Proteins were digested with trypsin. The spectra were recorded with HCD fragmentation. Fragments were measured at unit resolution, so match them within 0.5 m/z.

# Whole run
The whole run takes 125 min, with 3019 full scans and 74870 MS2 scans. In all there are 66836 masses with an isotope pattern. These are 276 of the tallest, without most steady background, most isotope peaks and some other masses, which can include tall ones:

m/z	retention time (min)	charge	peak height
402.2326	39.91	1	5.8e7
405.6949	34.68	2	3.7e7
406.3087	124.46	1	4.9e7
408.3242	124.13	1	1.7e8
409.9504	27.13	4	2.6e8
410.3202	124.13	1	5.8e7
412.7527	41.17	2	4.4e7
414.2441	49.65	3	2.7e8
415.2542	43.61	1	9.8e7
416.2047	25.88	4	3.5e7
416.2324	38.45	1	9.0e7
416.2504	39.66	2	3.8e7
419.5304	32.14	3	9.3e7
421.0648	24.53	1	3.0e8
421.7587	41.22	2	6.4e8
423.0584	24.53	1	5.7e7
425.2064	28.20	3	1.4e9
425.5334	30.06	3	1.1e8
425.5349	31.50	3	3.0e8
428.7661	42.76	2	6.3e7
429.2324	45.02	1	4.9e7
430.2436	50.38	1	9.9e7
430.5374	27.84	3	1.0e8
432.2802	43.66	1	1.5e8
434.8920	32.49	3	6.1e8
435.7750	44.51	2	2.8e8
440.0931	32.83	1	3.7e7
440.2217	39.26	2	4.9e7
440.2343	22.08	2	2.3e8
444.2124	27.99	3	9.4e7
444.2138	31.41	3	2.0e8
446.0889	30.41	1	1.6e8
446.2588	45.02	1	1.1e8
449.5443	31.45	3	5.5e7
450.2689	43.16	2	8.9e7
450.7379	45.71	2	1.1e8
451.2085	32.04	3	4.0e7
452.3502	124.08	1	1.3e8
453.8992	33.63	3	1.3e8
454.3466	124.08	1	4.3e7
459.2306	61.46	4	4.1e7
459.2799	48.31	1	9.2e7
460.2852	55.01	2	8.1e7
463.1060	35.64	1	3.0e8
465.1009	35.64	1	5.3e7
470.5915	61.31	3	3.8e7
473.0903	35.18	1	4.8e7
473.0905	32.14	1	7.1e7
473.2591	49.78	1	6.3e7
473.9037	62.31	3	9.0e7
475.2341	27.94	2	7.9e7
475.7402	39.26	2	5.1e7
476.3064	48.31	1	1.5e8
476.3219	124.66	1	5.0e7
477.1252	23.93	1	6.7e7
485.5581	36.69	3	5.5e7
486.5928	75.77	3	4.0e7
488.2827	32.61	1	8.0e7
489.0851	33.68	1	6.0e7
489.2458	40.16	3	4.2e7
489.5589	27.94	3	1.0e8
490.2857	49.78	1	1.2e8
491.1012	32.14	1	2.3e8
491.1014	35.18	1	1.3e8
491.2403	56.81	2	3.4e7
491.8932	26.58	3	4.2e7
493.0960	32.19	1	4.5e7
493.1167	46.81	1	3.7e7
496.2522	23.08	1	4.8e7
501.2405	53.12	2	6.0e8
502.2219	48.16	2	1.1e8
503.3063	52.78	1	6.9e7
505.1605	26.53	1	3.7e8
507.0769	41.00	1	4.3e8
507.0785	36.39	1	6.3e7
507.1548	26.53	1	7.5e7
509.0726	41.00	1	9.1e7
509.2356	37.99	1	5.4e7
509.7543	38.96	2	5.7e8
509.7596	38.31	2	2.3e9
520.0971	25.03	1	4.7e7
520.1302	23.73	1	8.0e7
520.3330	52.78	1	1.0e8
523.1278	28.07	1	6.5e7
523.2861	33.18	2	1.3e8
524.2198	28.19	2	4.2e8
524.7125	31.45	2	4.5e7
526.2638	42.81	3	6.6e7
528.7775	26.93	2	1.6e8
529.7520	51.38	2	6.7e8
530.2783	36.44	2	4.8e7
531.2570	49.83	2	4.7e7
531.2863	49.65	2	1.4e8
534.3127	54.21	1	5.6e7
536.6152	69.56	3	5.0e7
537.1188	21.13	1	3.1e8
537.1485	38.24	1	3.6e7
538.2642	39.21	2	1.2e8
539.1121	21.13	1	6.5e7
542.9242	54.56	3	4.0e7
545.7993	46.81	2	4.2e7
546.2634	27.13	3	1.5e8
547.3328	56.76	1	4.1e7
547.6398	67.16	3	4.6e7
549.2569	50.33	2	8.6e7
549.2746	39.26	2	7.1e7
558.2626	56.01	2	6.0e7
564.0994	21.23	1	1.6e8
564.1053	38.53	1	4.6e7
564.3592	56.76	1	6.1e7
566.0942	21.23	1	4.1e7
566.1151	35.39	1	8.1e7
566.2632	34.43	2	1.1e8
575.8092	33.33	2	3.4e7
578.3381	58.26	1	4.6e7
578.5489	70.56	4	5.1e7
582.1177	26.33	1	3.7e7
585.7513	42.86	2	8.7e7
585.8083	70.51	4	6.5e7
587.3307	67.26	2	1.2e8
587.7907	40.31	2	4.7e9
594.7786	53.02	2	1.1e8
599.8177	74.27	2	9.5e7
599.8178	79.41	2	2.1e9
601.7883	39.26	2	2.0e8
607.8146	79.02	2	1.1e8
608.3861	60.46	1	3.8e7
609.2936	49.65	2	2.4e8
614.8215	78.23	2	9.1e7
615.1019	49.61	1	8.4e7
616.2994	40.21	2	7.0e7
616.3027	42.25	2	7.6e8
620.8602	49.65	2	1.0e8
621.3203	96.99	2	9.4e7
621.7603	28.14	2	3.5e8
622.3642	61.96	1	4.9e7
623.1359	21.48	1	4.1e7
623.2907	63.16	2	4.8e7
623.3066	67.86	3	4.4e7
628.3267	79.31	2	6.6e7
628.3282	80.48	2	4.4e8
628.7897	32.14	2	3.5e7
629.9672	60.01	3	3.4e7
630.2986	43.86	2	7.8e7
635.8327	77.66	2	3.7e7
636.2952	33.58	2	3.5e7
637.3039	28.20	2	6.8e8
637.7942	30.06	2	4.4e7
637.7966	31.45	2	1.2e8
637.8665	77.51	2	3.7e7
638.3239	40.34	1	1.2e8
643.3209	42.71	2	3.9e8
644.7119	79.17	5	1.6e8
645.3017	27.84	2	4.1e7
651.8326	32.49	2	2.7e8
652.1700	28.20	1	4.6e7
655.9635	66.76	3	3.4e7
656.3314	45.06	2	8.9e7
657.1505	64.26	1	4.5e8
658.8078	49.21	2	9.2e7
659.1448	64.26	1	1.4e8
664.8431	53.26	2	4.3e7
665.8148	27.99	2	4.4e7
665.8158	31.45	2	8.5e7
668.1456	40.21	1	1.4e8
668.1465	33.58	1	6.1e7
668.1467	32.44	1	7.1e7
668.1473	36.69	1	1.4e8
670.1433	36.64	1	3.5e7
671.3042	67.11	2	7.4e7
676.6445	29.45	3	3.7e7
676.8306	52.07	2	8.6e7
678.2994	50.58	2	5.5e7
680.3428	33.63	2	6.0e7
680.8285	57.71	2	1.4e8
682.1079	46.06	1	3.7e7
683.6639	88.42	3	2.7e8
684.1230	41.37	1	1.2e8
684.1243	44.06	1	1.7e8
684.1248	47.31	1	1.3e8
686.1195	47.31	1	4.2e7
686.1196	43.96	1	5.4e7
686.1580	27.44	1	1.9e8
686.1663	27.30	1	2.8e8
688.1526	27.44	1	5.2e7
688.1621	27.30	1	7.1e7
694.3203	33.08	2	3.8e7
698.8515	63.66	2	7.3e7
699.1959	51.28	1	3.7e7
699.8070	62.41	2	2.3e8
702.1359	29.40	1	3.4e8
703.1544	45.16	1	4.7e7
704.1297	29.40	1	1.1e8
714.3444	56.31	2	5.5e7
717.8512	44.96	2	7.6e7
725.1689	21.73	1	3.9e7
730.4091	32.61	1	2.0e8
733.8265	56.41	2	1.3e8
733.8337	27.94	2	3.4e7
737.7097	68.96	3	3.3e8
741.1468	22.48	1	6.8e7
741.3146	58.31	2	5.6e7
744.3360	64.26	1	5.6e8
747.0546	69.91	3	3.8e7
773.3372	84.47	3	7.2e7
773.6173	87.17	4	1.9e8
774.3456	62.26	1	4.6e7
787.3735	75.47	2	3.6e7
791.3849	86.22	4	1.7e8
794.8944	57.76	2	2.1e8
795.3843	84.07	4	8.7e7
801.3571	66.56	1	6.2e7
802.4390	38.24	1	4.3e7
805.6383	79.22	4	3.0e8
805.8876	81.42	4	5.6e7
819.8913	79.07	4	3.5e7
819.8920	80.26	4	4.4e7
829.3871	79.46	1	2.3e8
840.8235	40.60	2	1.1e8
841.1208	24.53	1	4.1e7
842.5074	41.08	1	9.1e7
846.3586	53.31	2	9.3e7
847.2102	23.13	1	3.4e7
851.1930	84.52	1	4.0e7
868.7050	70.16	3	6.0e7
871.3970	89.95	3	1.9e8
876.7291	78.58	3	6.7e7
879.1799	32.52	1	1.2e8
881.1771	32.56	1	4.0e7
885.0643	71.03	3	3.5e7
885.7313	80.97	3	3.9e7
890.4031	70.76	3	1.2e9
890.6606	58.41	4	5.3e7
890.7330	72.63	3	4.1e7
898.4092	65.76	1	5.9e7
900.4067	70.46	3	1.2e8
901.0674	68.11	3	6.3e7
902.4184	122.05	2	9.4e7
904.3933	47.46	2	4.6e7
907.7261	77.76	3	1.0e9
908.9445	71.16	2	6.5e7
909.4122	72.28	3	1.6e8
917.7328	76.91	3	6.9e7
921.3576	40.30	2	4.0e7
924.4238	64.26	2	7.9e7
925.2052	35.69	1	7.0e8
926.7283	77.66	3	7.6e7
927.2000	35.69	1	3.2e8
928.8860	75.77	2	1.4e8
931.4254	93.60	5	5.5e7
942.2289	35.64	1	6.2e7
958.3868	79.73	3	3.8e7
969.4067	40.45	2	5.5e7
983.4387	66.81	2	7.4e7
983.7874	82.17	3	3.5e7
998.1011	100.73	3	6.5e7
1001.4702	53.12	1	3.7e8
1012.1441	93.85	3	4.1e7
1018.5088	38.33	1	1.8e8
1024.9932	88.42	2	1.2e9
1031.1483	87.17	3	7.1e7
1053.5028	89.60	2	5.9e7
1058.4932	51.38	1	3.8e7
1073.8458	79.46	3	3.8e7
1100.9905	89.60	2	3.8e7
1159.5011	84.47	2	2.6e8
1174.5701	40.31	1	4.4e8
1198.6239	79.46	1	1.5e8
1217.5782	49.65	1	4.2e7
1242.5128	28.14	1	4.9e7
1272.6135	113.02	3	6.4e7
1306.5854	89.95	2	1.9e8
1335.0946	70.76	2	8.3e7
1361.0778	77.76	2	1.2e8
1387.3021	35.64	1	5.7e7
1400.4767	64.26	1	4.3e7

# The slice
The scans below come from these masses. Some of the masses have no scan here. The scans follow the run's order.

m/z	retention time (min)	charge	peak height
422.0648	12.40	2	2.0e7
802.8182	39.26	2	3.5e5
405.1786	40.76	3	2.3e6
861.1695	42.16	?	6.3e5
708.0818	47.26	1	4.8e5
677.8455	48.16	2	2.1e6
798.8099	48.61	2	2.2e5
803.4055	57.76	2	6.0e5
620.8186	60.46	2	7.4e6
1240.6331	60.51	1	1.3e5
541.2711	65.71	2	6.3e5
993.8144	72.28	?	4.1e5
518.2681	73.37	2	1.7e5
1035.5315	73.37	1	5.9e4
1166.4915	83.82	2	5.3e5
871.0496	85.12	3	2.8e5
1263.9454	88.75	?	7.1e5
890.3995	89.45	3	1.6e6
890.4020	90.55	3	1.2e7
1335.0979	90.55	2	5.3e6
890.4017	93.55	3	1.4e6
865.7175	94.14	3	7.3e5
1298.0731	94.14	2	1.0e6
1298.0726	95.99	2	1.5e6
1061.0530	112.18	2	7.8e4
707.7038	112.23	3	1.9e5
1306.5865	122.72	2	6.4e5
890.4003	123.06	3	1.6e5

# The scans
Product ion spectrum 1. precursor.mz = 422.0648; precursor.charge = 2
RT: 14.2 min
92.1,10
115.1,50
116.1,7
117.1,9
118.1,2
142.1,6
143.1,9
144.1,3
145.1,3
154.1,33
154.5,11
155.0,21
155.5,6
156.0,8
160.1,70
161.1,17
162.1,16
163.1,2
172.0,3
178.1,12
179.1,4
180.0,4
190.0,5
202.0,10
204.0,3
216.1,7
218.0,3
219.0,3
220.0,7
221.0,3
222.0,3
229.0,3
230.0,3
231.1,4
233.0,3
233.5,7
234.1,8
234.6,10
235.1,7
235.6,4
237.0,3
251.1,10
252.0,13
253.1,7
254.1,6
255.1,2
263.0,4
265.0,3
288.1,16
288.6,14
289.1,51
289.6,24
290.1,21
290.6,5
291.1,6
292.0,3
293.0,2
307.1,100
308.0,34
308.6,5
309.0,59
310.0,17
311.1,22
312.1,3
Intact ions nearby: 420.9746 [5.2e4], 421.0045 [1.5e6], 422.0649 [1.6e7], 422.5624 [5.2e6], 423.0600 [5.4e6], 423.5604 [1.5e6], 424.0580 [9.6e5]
Fragment annotation: nothing assigned
Interpretation: no confident match

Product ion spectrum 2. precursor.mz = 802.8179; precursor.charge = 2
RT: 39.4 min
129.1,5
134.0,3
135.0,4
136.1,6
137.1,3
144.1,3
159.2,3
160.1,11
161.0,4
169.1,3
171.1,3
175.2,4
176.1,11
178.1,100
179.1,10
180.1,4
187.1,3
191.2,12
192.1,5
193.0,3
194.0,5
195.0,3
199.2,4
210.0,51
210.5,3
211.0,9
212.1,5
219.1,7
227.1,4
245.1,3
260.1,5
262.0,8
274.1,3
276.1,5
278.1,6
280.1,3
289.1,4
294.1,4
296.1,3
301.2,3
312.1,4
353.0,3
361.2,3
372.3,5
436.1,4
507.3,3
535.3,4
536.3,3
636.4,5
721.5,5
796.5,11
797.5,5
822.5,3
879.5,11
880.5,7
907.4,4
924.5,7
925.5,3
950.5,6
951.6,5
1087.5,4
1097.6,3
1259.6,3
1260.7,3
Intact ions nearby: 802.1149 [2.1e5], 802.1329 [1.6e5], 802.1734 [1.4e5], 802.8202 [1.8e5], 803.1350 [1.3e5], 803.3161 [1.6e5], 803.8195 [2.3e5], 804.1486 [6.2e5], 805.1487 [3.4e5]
Fragment annotation: 175.2 y1, 289.1 y2, 436.1 y3, 507.3 y4, 636.4 y5, 796.5 y6, 924.5 y7, 1087.5 y8, 1259.6 y10, 245.1 b2, 907.4 y7-NH3, 227.1 b2-H2O, 136.1 imm(Y), 797.5 y6 isotope, 925.5 y7 isotope, 1260.7 y10 isotope
Interpretation: EDTGDYQC(cam)EAFNR (fairly confident)

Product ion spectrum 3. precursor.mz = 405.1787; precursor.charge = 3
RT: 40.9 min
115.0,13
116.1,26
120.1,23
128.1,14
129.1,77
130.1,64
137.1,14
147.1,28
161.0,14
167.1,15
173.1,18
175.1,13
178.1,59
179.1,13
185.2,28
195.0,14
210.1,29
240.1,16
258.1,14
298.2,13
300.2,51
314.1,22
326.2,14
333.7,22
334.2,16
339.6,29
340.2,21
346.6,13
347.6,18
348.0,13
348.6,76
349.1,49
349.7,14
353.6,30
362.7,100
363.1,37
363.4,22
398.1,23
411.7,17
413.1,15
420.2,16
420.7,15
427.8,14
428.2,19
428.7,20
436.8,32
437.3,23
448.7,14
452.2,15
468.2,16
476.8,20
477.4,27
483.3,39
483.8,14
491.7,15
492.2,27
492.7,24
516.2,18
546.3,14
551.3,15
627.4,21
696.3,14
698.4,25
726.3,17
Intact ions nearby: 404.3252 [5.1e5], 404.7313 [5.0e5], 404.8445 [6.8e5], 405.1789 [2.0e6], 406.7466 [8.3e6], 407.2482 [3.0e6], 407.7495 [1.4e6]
Fragment annotation: 147.1 y1, 420.2 y3, 698.4 y5, 258.1 b2, 516.2 b5, 129.1 y1-H2O, 240.1 b2-H2O
Interpretation: QEGNSDYC(cam)LK (fairly confident)

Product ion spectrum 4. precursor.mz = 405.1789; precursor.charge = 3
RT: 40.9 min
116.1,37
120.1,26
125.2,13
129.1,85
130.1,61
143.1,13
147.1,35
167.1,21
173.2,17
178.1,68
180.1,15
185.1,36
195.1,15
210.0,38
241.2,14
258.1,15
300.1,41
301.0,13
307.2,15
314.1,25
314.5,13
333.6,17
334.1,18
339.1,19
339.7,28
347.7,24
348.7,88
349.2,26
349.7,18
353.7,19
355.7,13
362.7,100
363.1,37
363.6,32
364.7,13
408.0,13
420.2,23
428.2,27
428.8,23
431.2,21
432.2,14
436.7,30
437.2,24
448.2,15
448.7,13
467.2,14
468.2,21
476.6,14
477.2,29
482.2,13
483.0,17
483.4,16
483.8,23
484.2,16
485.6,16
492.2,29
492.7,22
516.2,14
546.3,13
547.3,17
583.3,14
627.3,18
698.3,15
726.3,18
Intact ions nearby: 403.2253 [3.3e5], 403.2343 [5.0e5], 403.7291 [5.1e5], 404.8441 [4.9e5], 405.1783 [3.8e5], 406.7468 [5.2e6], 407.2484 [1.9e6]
The same precursor as scan 3 and at about the same time. Recurring here: that scan's b2, b5, y1, y3 and y5.
Fragment annotation: 147.1 y1, 420.2 y3, 583.3 y4, 698.3 y5, 258.1 b2, 516.2 b5, 129.1 y1-H2O
Interpretation: QEGNSDYC(cam)LK (fairly confident)

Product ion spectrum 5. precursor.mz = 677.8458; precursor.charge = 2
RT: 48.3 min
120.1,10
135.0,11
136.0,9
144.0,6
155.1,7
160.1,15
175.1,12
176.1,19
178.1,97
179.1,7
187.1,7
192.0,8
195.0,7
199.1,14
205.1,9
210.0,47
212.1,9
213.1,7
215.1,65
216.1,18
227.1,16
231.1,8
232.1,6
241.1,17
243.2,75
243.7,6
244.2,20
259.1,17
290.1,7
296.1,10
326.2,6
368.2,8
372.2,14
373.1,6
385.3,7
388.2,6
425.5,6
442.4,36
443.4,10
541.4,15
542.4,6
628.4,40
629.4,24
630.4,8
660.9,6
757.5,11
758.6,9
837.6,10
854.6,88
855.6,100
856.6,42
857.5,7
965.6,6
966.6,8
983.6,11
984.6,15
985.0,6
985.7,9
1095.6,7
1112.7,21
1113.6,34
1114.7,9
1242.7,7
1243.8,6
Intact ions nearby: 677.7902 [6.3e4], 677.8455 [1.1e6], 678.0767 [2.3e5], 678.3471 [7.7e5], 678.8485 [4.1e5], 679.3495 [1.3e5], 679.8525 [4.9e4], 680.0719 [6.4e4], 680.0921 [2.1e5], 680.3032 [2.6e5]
Fragment annotation: 175.1 y1, 385.3 y3, 442.4 y4, 541.4 y5, 628.4 y6, 757.5 y7, 854.6 y8, 983.6 y9, 1112.7 y10, 243.2 b2, 372.2 b3, 368.2 y3-NH3, 965.6 y9-H2O, 966.6 y9-NH3, 1095.6 y10-NH3, 215.1 a2, 443.4 y4 isotope, 542.4 y5 isotope
Interpretation: LEEEPESVGPLR (confident)

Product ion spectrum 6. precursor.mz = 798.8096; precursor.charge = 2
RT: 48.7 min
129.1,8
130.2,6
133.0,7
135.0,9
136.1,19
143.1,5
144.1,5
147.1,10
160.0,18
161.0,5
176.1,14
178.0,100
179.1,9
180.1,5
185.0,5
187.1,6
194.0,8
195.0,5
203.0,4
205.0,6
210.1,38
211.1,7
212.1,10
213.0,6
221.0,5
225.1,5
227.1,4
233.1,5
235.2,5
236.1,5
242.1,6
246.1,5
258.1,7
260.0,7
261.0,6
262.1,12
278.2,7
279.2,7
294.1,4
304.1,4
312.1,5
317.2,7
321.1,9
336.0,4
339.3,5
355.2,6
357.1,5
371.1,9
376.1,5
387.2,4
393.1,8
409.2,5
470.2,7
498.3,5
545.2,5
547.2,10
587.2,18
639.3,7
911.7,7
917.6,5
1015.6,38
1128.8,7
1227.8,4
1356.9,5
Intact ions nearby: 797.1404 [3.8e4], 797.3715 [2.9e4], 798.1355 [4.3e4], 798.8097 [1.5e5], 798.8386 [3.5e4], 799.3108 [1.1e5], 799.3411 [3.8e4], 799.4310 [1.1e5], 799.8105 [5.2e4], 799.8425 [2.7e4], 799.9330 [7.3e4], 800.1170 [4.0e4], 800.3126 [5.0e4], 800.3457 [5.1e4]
Fragment annotation: 147.1 y1, 246.1 y2, 317.2 y3, 321.1 b2, 129.1 y1-H2O, 133.0 a1, 136.1 imm(Y)
Interpretation: C(cam)C(cam)SDYGTFC(cam)EAVK (fairly confident)

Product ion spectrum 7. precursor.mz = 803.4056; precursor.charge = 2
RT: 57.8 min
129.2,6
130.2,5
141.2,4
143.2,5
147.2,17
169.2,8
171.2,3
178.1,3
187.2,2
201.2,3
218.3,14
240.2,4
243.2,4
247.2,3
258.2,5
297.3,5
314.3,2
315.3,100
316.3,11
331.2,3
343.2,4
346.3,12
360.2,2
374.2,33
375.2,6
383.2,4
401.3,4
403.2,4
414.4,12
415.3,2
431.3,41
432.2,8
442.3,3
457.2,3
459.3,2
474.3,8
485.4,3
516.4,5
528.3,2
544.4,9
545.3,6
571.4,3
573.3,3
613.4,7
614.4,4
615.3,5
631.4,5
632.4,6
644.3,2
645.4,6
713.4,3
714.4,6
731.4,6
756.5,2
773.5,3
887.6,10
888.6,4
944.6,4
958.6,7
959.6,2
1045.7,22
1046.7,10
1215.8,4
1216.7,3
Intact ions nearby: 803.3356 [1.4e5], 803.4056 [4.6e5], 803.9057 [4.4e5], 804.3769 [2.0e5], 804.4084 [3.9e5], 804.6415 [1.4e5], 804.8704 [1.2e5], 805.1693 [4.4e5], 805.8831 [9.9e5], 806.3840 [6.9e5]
Fragment annotation: 147.2 y1, 218.3 y2, 315.3 y3, 414.4 y4, 485.4 y5, 645.4 y6, 773.5 y7, 887.6 y8, 958.6 y9, 1045.7 y10, 1215.8 y12, 129.2 y1-H2O, 201.2 y2-NH3, 297.3 y3-H2O, 756.5 y7-NH3, 374.2 b3-NH3, 431.3 b4-NH3, 544.4 b5-NH3, 631.4 b6-NH3, 944.6 b9-NH3, 375.2 b3-NH3 isotope, 415.3 y4 isotope, 432.2 b4-NH3 isotope, 888.6 y8 isotope, 959.6 y9 isotope, 1046.7 y10 isotope, 1216.7 y12 isotope
Interpretation: QYVGLSANQC(cam)AVPAK (confident)

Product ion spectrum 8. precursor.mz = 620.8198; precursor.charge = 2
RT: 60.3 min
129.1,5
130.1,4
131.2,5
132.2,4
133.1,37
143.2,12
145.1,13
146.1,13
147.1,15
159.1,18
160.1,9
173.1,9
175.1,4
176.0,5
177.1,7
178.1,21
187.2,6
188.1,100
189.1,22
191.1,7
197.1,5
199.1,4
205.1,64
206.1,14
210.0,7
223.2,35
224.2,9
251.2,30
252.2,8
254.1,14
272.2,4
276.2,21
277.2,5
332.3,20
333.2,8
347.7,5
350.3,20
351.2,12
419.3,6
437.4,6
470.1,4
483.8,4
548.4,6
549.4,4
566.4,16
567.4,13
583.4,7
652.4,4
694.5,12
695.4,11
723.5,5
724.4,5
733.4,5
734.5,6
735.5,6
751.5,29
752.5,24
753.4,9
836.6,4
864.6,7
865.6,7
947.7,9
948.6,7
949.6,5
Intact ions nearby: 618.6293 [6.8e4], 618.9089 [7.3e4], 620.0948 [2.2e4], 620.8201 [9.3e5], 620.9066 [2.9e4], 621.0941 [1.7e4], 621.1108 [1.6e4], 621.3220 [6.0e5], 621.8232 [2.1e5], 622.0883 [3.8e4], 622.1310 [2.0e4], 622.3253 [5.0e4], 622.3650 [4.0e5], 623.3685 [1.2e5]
Fragment annotation: 205.1 y1, 276.2 y2, 251.2 b2, 350.3 b3, 437.4 b4, 566.4 b5, 694.5 b6, 751.5 b7, 864.6 b8, 187.2 y1-H2O, 188.1 y1-NH3, 332.3 b3-H2O, 419.3 b4-H2O, 548.4 b5-H2O, 733.4 b7-H2O, 734.5 b7-NH3, 223.2 a2, 723.5 a7, 836.6 a8, 159.1 imm(W)
Interpretation: HIVSEQGITAW (confident)

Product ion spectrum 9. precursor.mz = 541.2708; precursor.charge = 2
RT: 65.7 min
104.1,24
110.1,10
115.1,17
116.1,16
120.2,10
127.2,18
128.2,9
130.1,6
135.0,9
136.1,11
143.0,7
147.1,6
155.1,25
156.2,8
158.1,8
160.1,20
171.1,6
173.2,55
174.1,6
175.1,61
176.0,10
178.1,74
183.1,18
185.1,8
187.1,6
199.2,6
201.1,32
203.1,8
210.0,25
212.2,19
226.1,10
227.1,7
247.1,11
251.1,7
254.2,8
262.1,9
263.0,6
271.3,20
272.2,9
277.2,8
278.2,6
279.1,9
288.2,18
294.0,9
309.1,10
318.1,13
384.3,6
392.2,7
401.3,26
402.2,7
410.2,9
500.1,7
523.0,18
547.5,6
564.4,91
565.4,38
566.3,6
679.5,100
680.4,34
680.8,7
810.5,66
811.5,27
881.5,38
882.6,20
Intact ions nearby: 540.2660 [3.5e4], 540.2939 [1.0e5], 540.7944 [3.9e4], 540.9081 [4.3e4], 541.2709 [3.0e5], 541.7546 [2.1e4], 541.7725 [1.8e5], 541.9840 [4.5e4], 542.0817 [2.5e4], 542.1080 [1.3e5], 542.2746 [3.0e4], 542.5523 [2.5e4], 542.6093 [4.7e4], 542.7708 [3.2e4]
Fragment annotation: 175.1 y1, 288.2 y2, 401.3 y3, 564.4 y4, 679.5 y5, 810.5 y6, 881.5 y7, 201.1 b2, 272.2 b3, 271.3 y2-NH3, 384.3 y3-NH3, 183.1 b2-H2O, 254.2 b3-H2O, 500.1 b5-H2O, 173.2 a2, 104.1 imm(M), 136.1 imm(Y), 402.2 y3 isotope, 565.4 y4 isotope, 680.4 y5 isotope, 811.5 y6 isotope, 882.6 y7 isotope
Interpretation: EAAMDYLLR (confident)

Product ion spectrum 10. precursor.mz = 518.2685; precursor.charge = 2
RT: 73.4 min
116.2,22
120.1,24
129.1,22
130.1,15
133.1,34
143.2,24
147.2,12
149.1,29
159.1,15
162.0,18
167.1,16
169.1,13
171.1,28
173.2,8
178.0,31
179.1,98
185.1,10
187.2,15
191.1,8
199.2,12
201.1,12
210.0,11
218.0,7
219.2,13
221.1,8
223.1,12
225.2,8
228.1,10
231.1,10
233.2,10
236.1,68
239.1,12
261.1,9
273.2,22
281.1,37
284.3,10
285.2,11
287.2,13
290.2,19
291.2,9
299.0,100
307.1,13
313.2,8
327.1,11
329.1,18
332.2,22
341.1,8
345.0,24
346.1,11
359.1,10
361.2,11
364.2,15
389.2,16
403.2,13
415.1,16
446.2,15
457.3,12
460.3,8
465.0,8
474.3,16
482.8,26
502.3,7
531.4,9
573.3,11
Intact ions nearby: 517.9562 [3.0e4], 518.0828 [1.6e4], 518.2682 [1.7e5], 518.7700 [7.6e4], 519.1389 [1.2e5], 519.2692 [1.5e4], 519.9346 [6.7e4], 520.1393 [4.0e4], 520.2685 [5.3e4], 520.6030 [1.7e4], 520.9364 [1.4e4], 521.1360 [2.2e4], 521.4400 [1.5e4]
Fragment annotation: 179.1 y1, 236.1 y2, 307.1 y3, 364.2 y4, 171.1 b2, 284.3 b3, 502.3 b5, 573.3 b6, 218.0 y2-H2O, 143.2 a2, 403.2 a4, 120.1 imm(F)
Interpretation: VALFAAVGAGC(cam) (confident)

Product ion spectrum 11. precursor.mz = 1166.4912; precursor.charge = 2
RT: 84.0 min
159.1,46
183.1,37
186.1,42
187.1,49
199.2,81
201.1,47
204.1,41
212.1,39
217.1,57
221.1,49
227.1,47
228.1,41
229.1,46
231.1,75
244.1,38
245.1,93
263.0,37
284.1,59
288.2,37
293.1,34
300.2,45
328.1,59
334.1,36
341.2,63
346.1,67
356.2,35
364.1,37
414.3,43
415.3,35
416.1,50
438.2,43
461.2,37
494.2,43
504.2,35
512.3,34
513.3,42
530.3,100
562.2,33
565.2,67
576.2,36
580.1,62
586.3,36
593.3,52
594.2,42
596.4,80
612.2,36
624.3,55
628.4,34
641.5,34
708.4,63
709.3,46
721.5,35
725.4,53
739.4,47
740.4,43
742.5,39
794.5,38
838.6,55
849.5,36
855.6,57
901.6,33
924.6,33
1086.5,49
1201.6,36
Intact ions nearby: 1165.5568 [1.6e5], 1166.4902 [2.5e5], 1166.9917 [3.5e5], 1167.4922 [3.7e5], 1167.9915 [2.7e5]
Fragment annotation: 263.0 y2, 364.1 y3, 580.1 y5, 227.1 b2, 341.2 b3, 641.5 b5, 1086.5 b9, 438.2 b4-NH3, 624.3 b5-NH3, 199.2 a2, 159.1 imm(W)
Interpretation: LLNNWDVC(cam)ADM(ox)VGTFTDTED (fairly confident)

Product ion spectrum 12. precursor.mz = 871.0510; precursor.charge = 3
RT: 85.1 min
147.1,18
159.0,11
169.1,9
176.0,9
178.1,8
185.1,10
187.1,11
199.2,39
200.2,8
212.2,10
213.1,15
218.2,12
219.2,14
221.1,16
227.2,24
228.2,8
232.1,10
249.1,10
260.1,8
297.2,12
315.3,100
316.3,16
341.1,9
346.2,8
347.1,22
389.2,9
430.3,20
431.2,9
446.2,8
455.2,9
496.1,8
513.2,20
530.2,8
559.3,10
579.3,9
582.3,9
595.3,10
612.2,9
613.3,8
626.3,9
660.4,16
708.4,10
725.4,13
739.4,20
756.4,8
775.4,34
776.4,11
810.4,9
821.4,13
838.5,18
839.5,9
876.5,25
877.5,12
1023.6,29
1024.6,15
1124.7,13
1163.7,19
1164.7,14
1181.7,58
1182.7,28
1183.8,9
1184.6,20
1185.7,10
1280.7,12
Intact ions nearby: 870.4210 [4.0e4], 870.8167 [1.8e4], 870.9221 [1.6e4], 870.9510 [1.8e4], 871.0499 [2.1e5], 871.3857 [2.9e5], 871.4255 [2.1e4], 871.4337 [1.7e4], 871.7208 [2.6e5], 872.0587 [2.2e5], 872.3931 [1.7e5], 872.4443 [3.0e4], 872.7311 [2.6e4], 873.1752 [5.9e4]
Fragment annotation: nothing assigned
Interpretation: no reliable match

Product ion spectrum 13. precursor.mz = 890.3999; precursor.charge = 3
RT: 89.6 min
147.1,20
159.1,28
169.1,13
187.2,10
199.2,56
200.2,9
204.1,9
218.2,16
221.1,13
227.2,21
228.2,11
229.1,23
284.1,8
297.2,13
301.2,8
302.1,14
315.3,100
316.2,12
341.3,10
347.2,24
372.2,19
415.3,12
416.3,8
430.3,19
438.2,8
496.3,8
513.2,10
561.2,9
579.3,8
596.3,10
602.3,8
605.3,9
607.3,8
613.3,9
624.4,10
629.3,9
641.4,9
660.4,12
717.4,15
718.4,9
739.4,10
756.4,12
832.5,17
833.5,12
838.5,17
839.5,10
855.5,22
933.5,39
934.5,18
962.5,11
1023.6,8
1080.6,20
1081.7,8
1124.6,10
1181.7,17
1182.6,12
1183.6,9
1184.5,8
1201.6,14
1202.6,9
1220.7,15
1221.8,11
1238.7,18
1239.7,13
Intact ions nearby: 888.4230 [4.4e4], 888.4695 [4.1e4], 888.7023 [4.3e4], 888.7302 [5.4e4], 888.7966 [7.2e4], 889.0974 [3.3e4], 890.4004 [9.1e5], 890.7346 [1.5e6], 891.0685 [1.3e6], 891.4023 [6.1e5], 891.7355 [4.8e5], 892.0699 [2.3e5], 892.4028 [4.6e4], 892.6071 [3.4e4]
Fragment annotation: 147.1 y1, 218.2 y2, 315.3 y3, 430.3 y4, 717.4 y6, 832.5 y7, 933.5 y8, 1080.6 y9, 1181.7 y10, 1238.7 y11, 227.2 b2, 341.3 b3, 641.4 b5, 756.4 b6, 855.5 b7, 1201.6 b10, 297.2 y3-H2O, 624.4 b5-NH3, 739.4 b6-NH3, 838.5 b7-NH3, 199.2 a2, 159.1 imm(W), 833.5 y7 isotope, 839.5 b7-NH3 isotope, 934.5 y8 isotope, 1081.7 y9 isotope, 1182.6 y10 isotope, 1202.6 b10 isotope, 1239.7 y11 isotope
Interpretation: LLNNWDVC(cam)ADMVGTFTDTE(cam)DPAK (tentative) or LLNNWDVC(cam)ADMVGTFTD(cam)TEDPAK (doubtful)

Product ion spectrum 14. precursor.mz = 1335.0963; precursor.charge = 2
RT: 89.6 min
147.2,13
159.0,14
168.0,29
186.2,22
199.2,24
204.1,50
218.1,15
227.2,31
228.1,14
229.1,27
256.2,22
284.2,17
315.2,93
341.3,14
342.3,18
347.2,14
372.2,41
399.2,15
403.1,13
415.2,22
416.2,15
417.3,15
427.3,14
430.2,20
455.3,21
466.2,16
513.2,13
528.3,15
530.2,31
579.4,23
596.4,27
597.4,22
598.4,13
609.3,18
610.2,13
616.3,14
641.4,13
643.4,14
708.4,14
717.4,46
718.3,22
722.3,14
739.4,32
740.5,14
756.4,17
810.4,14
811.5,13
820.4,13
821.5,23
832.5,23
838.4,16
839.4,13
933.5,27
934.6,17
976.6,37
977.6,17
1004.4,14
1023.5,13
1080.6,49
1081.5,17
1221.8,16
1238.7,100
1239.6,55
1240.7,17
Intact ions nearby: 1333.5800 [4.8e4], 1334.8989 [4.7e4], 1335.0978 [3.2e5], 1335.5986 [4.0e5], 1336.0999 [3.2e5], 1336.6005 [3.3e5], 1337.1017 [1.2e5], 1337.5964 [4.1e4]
Relative to scan 11, this peptide measures about 337.21 Da heavier. The peaks in common include that scan's b2, b3 and b5.
Fragment annotation: 147.2 y1, 218.1 y2, 315.2 y3, 430.2 y4, 616.3 y5, 717.4 y6, 832.5 y7, 933.5 y8, 1080.6 y9, 1238.7 y11, 227.2 b2, 341.3 b3, 455.3 b4, 641.4 b5, 756.4 b6, 739.4 b6-NH3, 838.4 b7-NH3, 199.2 a2, 427.3 a4, 159.0 imm(W), 718.3 y6 isotope, 740.5 b6-NH3 isotope, 934.6 y8 isotope, 1081.5 y9 isotope, 1239.6 y11 isotope
Interpretation: LLNNWDVC(cam)ADMVGTFTDTE(cam)DPAK (fairly confident) or LLNNWDVC(cam)ADMVGTFTDTED(cam)PAK (doubtful)

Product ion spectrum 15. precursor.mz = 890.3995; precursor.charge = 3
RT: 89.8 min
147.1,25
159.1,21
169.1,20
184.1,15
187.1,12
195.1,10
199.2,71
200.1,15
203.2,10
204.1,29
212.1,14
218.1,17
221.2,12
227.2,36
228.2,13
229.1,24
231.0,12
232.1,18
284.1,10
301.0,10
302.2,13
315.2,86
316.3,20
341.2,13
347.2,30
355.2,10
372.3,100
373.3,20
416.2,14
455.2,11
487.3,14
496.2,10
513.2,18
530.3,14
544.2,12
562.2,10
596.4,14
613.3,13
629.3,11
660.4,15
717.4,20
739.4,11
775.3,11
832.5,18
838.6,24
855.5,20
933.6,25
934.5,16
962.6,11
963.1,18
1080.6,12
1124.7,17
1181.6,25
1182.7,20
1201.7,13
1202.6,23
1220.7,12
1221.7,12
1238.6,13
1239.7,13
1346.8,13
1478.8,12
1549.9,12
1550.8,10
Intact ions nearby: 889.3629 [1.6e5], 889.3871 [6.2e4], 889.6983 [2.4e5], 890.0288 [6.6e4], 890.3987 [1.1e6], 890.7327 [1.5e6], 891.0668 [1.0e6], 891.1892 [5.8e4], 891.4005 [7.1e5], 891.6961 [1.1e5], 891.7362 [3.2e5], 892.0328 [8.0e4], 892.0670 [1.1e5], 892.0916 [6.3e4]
Same neutral mass as scan 14, at another charge and at about the same time. A modification may sit on another residue here, which would move the fragments between the two sites. Shared peaks include that scan's y1, y2, y3, y6, y7, y8, y9 and y11.
Fragment annotation: 147.1 y1, 218.1 y2, 315.2 y3, 487.3 y4, 717.4 y6, 832.5 y7, 933.6 y8, 1080.6 y9, 1181.6 y10, 1238.6 y11, 227.2 b2, 341.2 b3, 455.2 b4, 855.5 b7, 1201.7 b10, 660.4 y12-H2O++, 739.4 b6-NH3, 199.2 a2, 159.1 imm(W), 934.5 y8 isotope, 1182.7 y10 isotope
Interpretation: LLNNWDVC(cam)ADMVGTFTDTED(cam)PAK (tentative)

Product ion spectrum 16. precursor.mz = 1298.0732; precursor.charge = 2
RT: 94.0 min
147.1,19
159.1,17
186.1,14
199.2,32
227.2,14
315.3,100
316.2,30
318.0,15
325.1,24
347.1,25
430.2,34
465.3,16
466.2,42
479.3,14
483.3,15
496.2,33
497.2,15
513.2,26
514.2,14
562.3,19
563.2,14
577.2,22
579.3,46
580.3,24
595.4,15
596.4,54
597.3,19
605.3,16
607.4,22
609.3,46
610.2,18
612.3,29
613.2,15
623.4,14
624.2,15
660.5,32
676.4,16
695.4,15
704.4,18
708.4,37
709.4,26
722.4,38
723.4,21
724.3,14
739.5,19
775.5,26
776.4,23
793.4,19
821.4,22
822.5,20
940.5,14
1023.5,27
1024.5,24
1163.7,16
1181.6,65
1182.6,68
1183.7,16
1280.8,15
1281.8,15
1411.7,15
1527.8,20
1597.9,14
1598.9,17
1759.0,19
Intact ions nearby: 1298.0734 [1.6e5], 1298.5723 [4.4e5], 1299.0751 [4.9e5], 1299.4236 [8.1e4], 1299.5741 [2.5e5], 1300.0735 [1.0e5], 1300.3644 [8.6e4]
Fragment annotation: 147.1 y1, 315.3 y3, 430.2 y4, 660.5 y6, 775.5 y7, 1023.5 y9, 1181.6 y11, 1280.8 y12, 1411.7 y13, 1597.9 y15, 227.2 b2, 739.5 b6, 1163.7 y11-H2O, 607.4 b5-NH3, 722.4 b6-NH3, 821.4 b7-NH3, 199.2 a2, 596.4 a5, 159.1 imm(W), 723.4 b6-NH3 isotope, 1281.8 y12 isotope, 1598.9 y15 isotope
Interpretation: LLN(-nh3)NWDVC(cam)ADMVGTFTDTEDPAK (tentative) or LLNN(-nh3)WDVC(cam)ADMVGTFTDTEDPAK (doubtful)

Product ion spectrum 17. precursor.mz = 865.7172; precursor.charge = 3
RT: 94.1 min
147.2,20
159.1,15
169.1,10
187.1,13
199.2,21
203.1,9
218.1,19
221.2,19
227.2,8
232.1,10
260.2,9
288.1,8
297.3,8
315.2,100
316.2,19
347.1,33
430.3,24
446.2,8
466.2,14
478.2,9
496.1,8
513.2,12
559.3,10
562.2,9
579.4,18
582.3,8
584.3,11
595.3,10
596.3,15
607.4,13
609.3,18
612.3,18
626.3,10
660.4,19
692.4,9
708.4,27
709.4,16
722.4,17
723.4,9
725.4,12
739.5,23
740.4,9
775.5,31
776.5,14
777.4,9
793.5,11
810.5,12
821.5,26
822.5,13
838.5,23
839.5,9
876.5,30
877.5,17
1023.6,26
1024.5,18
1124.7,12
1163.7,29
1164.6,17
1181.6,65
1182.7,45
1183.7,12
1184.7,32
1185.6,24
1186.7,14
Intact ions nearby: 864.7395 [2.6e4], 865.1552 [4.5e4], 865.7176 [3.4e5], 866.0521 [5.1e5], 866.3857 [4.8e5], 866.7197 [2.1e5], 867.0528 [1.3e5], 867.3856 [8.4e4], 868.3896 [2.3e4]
Fragment annotation: 147.2 y1, 218.1 y2, 315.2 y3, 430.3 y4, 559.3 y5, 660.4 y6, 775.5 y7, 876.5 y8, 1023.6 y9, 1124.7 y10, 1181.6 y11, 227.2 b2, 739.5 b6, 838.5 b7, 1184.7 b10, 297.3 y3-H2O, 607.4 b5-NH3, 722.4 b6-NH3, 821.5 b7-NH3, 199.2 a2, 810.5 a7, 159.1 imm(W), 723.4 b6-NH3 isotope, 740.4 b6 isotope, 776.5 y7 isotope, 822.5 b7-NH3 isotope, 839.5 b7 isotope, 877.5 y8 isotope, 1024.5 y9 isotope, 1182.7 y11 isotope, 1185.6 b10 isotope
Interpretation: LLN(-nh3)NWDVC(cam)ADMVGTFTDTEDPAK (doubtful) or LLNN(-nh3)WDVC(cam)ADMVGTFTDTEDPAK (doubtful)

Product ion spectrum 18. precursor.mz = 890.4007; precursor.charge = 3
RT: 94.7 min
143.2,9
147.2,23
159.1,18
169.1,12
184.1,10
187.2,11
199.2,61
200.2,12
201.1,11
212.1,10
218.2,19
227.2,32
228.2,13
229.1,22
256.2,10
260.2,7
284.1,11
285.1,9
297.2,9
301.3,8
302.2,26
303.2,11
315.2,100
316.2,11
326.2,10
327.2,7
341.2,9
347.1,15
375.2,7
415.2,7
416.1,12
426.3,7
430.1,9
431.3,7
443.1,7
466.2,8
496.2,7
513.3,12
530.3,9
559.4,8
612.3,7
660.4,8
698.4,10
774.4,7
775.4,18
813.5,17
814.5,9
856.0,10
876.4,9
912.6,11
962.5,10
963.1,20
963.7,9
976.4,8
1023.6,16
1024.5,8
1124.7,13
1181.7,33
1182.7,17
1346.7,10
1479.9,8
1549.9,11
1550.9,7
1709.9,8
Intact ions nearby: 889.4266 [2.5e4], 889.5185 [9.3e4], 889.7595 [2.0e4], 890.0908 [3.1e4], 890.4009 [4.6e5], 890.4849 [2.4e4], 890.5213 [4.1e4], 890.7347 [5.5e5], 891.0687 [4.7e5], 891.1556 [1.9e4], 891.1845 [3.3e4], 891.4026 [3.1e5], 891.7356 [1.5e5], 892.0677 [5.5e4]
Fragment annotation: 147.2 y1, 218.2 y2, 315.2 y3, 430.1 y4, 559.4 y5, 660.4 y6, 775.4 y7, 876.4 y8, 1023.6 y9, 1124.7 y10, 1181.7 y11, 284.1 b2, 698.4 b5, 813.5 b6, 912.6 b7, 297.2 y3-H2O, 143.2 a1, 256.2 a2, 159.1 imm(W), 814.5 b6 isotope, 1024.5 y9 isotope, 1182.7 y11 isotope
Interpretation: (cam)-LLNNWDVC(cam)ADMVGTFTDTEDPAK (tentative) or LLNNWD(cam)VC(cam)ADMVGTFTDTEDPAK (doubtful)

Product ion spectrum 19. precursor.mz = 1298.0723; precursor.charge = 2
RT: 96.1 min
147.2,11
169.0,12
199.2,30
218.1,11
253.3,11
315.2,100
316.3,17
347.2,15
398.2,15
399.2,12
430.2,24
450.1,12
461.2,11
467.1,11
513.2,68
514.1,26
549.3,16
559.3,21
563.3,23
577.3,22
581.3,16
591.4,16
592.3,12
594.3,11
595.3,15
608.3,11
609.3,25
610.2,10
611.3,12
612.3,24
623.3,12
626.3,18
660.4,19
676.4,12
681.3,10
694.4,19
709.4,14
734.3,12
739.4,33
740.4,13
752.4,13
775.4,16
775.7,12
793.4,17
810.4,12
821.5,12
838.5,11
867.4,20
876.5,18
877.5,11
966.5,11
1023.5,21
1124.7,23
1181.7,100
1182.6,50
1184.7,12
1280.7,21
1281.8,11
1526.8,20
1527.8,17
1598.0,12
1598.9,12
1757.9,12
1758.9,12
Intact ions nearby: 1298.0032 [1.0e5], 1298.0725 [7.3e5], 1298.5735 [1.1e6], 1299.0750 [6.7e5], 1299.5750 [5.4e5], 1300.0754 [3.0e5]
Fragment annotation: 147.2 y1, 218.1 y2, 315.2 y3, 430.2 y4, 559.3 y5, 660.4 y6, 775.4 y7, 876.5 y8, 1023.5 y9, 1124.7 y10, 1181.7 y11, 591.4 y11++, 1280.7 y12, 1526.8 y14, 1598.0 y15, 1757.9 y16, 739.4 b6, 838.5 b7, 1184.7 b10, 821.5 b7-NH3, 199.2 a2, 810.4 a7, 740.4 b6 isotope, 877.5 y8 isotope, 1182.6 y11 isotope, 1281.8 y12 isotope, 1527.8 y14 isotope, 1598.9 y15 isotope, 1758.9 y16 isotope
Interpretation: LLN(-nh3)NWDVC(cam)ADMVGTFTDTEDPAK (doubtful) or LLNN(-nh3)WDVC(cam)ADMVGTFTDTEDPAK (doubtful)

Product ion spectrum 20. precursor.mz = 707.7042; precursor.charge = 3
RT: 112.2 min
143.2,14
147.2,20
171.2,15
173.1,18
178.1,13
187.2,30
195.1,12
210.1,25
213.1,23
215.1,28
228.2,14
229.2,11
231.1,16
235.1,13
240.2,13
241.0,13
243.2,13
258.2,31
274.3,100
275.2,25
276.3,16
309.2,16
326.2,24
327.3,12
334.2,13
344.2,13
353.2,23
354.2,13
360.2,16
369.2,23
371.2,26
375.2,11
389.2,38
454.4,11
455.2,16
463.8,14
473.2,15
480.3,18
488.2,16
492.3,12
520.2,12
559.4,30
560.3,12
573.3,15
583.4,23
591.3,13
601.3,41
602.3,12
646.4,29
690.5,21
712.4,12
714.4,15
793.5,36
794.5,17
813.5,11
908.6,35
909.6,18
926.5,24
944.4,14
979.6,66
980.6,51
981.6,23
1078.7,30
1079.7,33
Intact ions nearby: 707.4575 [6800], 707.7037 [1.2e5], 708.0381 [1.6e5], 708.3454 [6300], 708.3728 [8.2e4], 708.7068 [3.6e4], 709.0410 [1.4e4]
Fragment annotation: 147.2 y1, 389.2 y3, 195.1 y3++, 559.4 y5, 646.4 y6, 793.5 y7, 908.6 y8, 979.6 y9, 1078.7 y10, 215.1 b2, 344.2 b3, 473.2 b4, 601.3 b5, 714.4 b6, 944.4 b8, 258.2 y2-H2O, 326.2 b3-H2O, 926.5 b8-H2O, 187.2 a2, 573.3 a5, 560.3 y5 isotope, 602.3 b5 isotope, 794.5 y7 isotope, 909.6 y8 isotope, 980.6 y9 isotope
Interpretation: ITEEQLETVVADFSGLLEK (confident)

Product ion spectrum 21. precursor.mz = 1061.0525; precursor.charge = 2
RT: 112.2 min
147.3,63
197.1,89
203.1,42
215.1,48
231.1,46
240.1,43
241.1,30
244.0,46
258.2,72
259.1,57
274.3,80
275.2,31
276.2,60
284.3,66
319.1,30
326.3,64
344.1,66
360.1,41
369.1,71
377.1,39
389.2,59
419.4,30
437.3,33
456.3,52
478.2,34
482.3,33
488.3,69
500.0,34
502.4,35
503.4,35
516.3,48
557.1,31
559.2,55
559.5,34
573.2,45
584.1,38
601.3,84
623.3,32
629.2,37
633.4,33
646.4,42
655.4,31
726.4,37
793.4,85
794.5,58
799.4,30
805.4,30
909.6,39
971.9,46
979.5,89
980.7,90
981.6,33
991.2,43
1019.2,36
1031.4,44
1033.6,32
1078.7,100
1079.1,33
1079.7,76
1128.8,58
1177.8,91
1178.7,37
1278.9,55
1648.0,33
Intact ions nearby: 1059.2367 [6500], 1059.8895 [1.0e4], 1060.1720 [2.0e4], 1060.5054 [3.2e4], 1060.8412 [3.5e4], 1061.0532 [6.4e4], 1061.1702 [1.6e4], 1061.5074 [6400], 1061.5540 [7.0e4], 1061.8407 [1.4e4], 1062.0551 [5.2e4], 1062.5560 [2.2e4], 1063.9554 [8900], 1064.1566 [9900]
Same neutral mass as scan 20, in a different charge state and at about the same time. Recurring here: that scan's b5, y1, y3, y5, y6, y7, y9 and y10.
Fragment annotation: 147.3 y1, 276.2 y2, 389.2 y3, 502.4 y4, 559.2 y5, 646.4 y6, 793.4 y7, 979.5 y9, 1078.7 y10, 1177.8 y11, 1278.9 y12, 215.1 b2, 344.1 b3, 601.3 b5, 197.1 b2-H2O, 326.3 b3-H2O, 1178.7 y11 isotope
Interpretation: ITEEQLETVVADFSGLLEK (confident)

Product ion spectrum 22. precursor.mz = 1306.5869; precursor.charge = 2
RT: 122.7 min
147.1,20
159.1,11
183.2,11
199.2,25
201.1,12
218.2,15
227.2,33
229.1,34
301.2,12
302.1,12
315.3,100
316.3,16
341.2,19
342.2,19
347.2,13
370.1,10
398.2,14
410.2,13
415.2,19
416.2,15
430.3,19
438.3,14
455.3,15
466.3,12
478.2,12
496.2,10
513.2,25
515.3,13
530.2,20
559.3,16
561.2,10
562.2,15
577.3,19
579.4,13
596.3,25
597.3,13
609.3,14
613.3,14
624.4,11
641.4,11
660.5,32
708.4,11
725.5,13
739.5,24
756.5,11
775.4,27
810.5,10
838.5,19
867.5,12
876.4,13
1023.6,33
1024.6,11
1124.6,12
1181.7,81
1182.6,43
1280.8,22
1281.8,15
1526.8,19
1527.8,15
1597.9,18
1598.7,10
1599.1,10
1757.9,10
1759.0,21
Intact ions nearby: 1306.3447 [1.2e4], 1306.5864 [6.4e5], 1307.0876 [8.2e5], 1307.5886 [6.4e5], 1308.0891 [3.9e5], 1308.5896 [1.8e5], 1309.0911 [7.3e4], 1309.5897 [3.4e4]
Relative to scan 14, the neutral mass is about 57.02 Da lighter. Shared peaks include scan 14's b3, b4, b5, b6, y1, y2, y3 and y4. Moved by the same mass: that scan's y5 to 559.3, y6 to 660.5, y7 to 775.4, y8 to 876.4, y9 to 1023.6.
Fragment annotation: 147.1 y1, 218.2 y2, 315.3 y3, 430.3 y4, 559.3 y5, 660.5 y6, 775.4 y7, 876.4 y8, 1023.6 y9, 1124.6 y10, 1181.7 y11, 1280.8 y12, 1526.8 y14, 1597.9 y15, 1757.9 y16, 227.2 b2, 341.2 b3, 455.3 b4, 641.4 b5, 756.5 b6, 438.3 b4-NH3, 624.4 b5-NH3, 739.5 b6-NH3, 838.5 b7-NH3, 199.2 a2, 613.3 a5, 159.1 imm(W), 1024.6 y9 isotope, 1182.6 y11 isotope, 1281.8 y12 isotope, 1527.8 y14 isotope
Interpretation: LLNNWDVC(cam)ADMVGTFTDTEDPAK (confident)

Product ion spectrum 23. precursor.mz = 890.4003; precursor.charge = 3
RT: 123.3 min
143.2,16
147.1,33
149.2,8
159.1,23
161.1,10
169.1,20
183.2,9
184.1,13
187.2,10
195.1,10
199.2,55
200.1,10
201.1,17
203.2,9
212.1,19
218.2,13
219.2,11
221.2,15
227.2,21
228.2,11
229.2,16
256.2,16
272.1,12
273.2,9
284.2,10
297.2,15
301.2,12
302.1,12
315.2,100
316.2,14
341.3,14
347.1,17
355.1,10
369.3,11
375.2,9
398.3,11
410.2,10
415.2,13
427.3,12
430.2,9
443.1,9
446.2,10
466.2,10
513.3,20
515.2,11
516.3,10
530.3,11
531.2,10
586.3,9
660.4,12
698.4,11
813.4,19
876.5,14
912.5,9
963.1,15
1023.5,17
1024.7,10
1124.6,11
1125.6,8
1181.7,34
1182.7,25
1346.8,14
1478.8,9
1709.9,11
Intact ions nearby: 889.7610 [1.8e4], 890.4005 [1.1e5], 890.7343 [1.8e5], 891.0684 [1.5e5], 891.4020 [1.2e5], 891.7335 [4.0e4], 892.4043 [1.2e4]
The same neutral mass as scan 14, in a different charge state, but 34 min later. A modification may sit on another residue here, which would move the fragments between the two sites. Recurring here: that scan's y1, y2, y3 and y4.
Fragment annotation: 147.1 y1, 218.2 y2, 315.2 y3, 430.2 y4, 660.4 y6, 876.5 y8, 1023.5 y9, 1124.6 y10, 1181.7 y11, 284.2 b2, 398.3 b3, 698.4 b5, 813.4 b6, 912.5 b7, 201.1 y2-NH3, 297.2 y3-H2O, 143.2 a1, 256.2 a2, 159.1 imm(W), 1024.7 y9 isotope, 1182.7 y11 isotope
Interpretation: (cam)-LLNNWDVC(cam)ADMVGTFTDTEDPAK (leaning)

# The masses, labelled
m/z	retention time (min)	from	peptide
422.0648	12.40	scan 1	unknown
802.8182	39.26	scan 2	EDTGDYQC(cam)EAFNR
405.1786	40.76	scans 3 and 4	QEGNSDYC(cam)LK
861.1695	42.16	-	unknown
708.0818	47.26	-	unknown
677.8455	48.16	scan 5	LEEEPESVGPLR
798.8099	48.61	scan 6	C(cam)C(cam)SDYGTFC(cam)EAVK
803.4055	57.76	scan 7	QYVGLSANQC(cam)AVPAK
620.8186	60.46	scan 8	HIVSEQGITAW
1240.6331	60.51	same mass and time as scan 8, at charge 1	HIVSEQGITAW
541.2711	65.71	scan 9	EAAMDYLLR
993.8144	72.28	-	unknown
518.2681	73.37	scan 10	VALFAAVGAGC(cam)
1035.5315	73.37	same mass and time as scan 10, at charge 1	VALFAAVGAGC(cam)
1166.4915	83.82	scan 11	LLNNWDVC(cam)ADM(ox)VGTFTDTED
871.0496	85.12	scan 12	unknown
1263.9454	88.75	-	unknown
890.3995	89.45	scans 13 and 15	LLNNWDVC(cam)ADMVGTFTDTED(cam)PAK (uncertain)
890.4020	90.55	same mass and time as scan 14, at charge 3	LLNNWDVC(cam)ADMVGTFTDTE(cam)DPAK (site uncertain)
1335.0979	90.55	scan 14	LLNNWDVC(cam)ADMVGTFTDTE(cam)DPAK (site uncertain)
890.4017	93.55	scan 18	(cam)-LLNNWDVC(cam)ADMVGTFTDTEDPAK (only a guess)
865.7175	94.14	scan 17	LLN(-nh3)NWDVC(cam)ADMVGTFTDTEDPAK (only a guess)
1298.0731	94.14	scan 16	LLN(-nh3)NWDVC(cam)ADMVGTFTDTEDPAK (only a guess)
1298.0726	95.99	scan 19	LLN(-nh3)NWDVC(cam)ADMVGTFTDTEDPAK (only a guess)
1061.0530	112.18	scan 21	ITEEQLETVVADFSGLLEK
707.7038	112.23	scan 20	ITEEQLETVVADFSGLLEK
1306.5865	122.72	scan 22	LLNNWDVC(cam)ADMVGTFTDTEDPAK
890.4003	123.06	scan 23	(cam)-LLNNWDVC(cam)ADMVGTFTDTEDPAK (uncertain)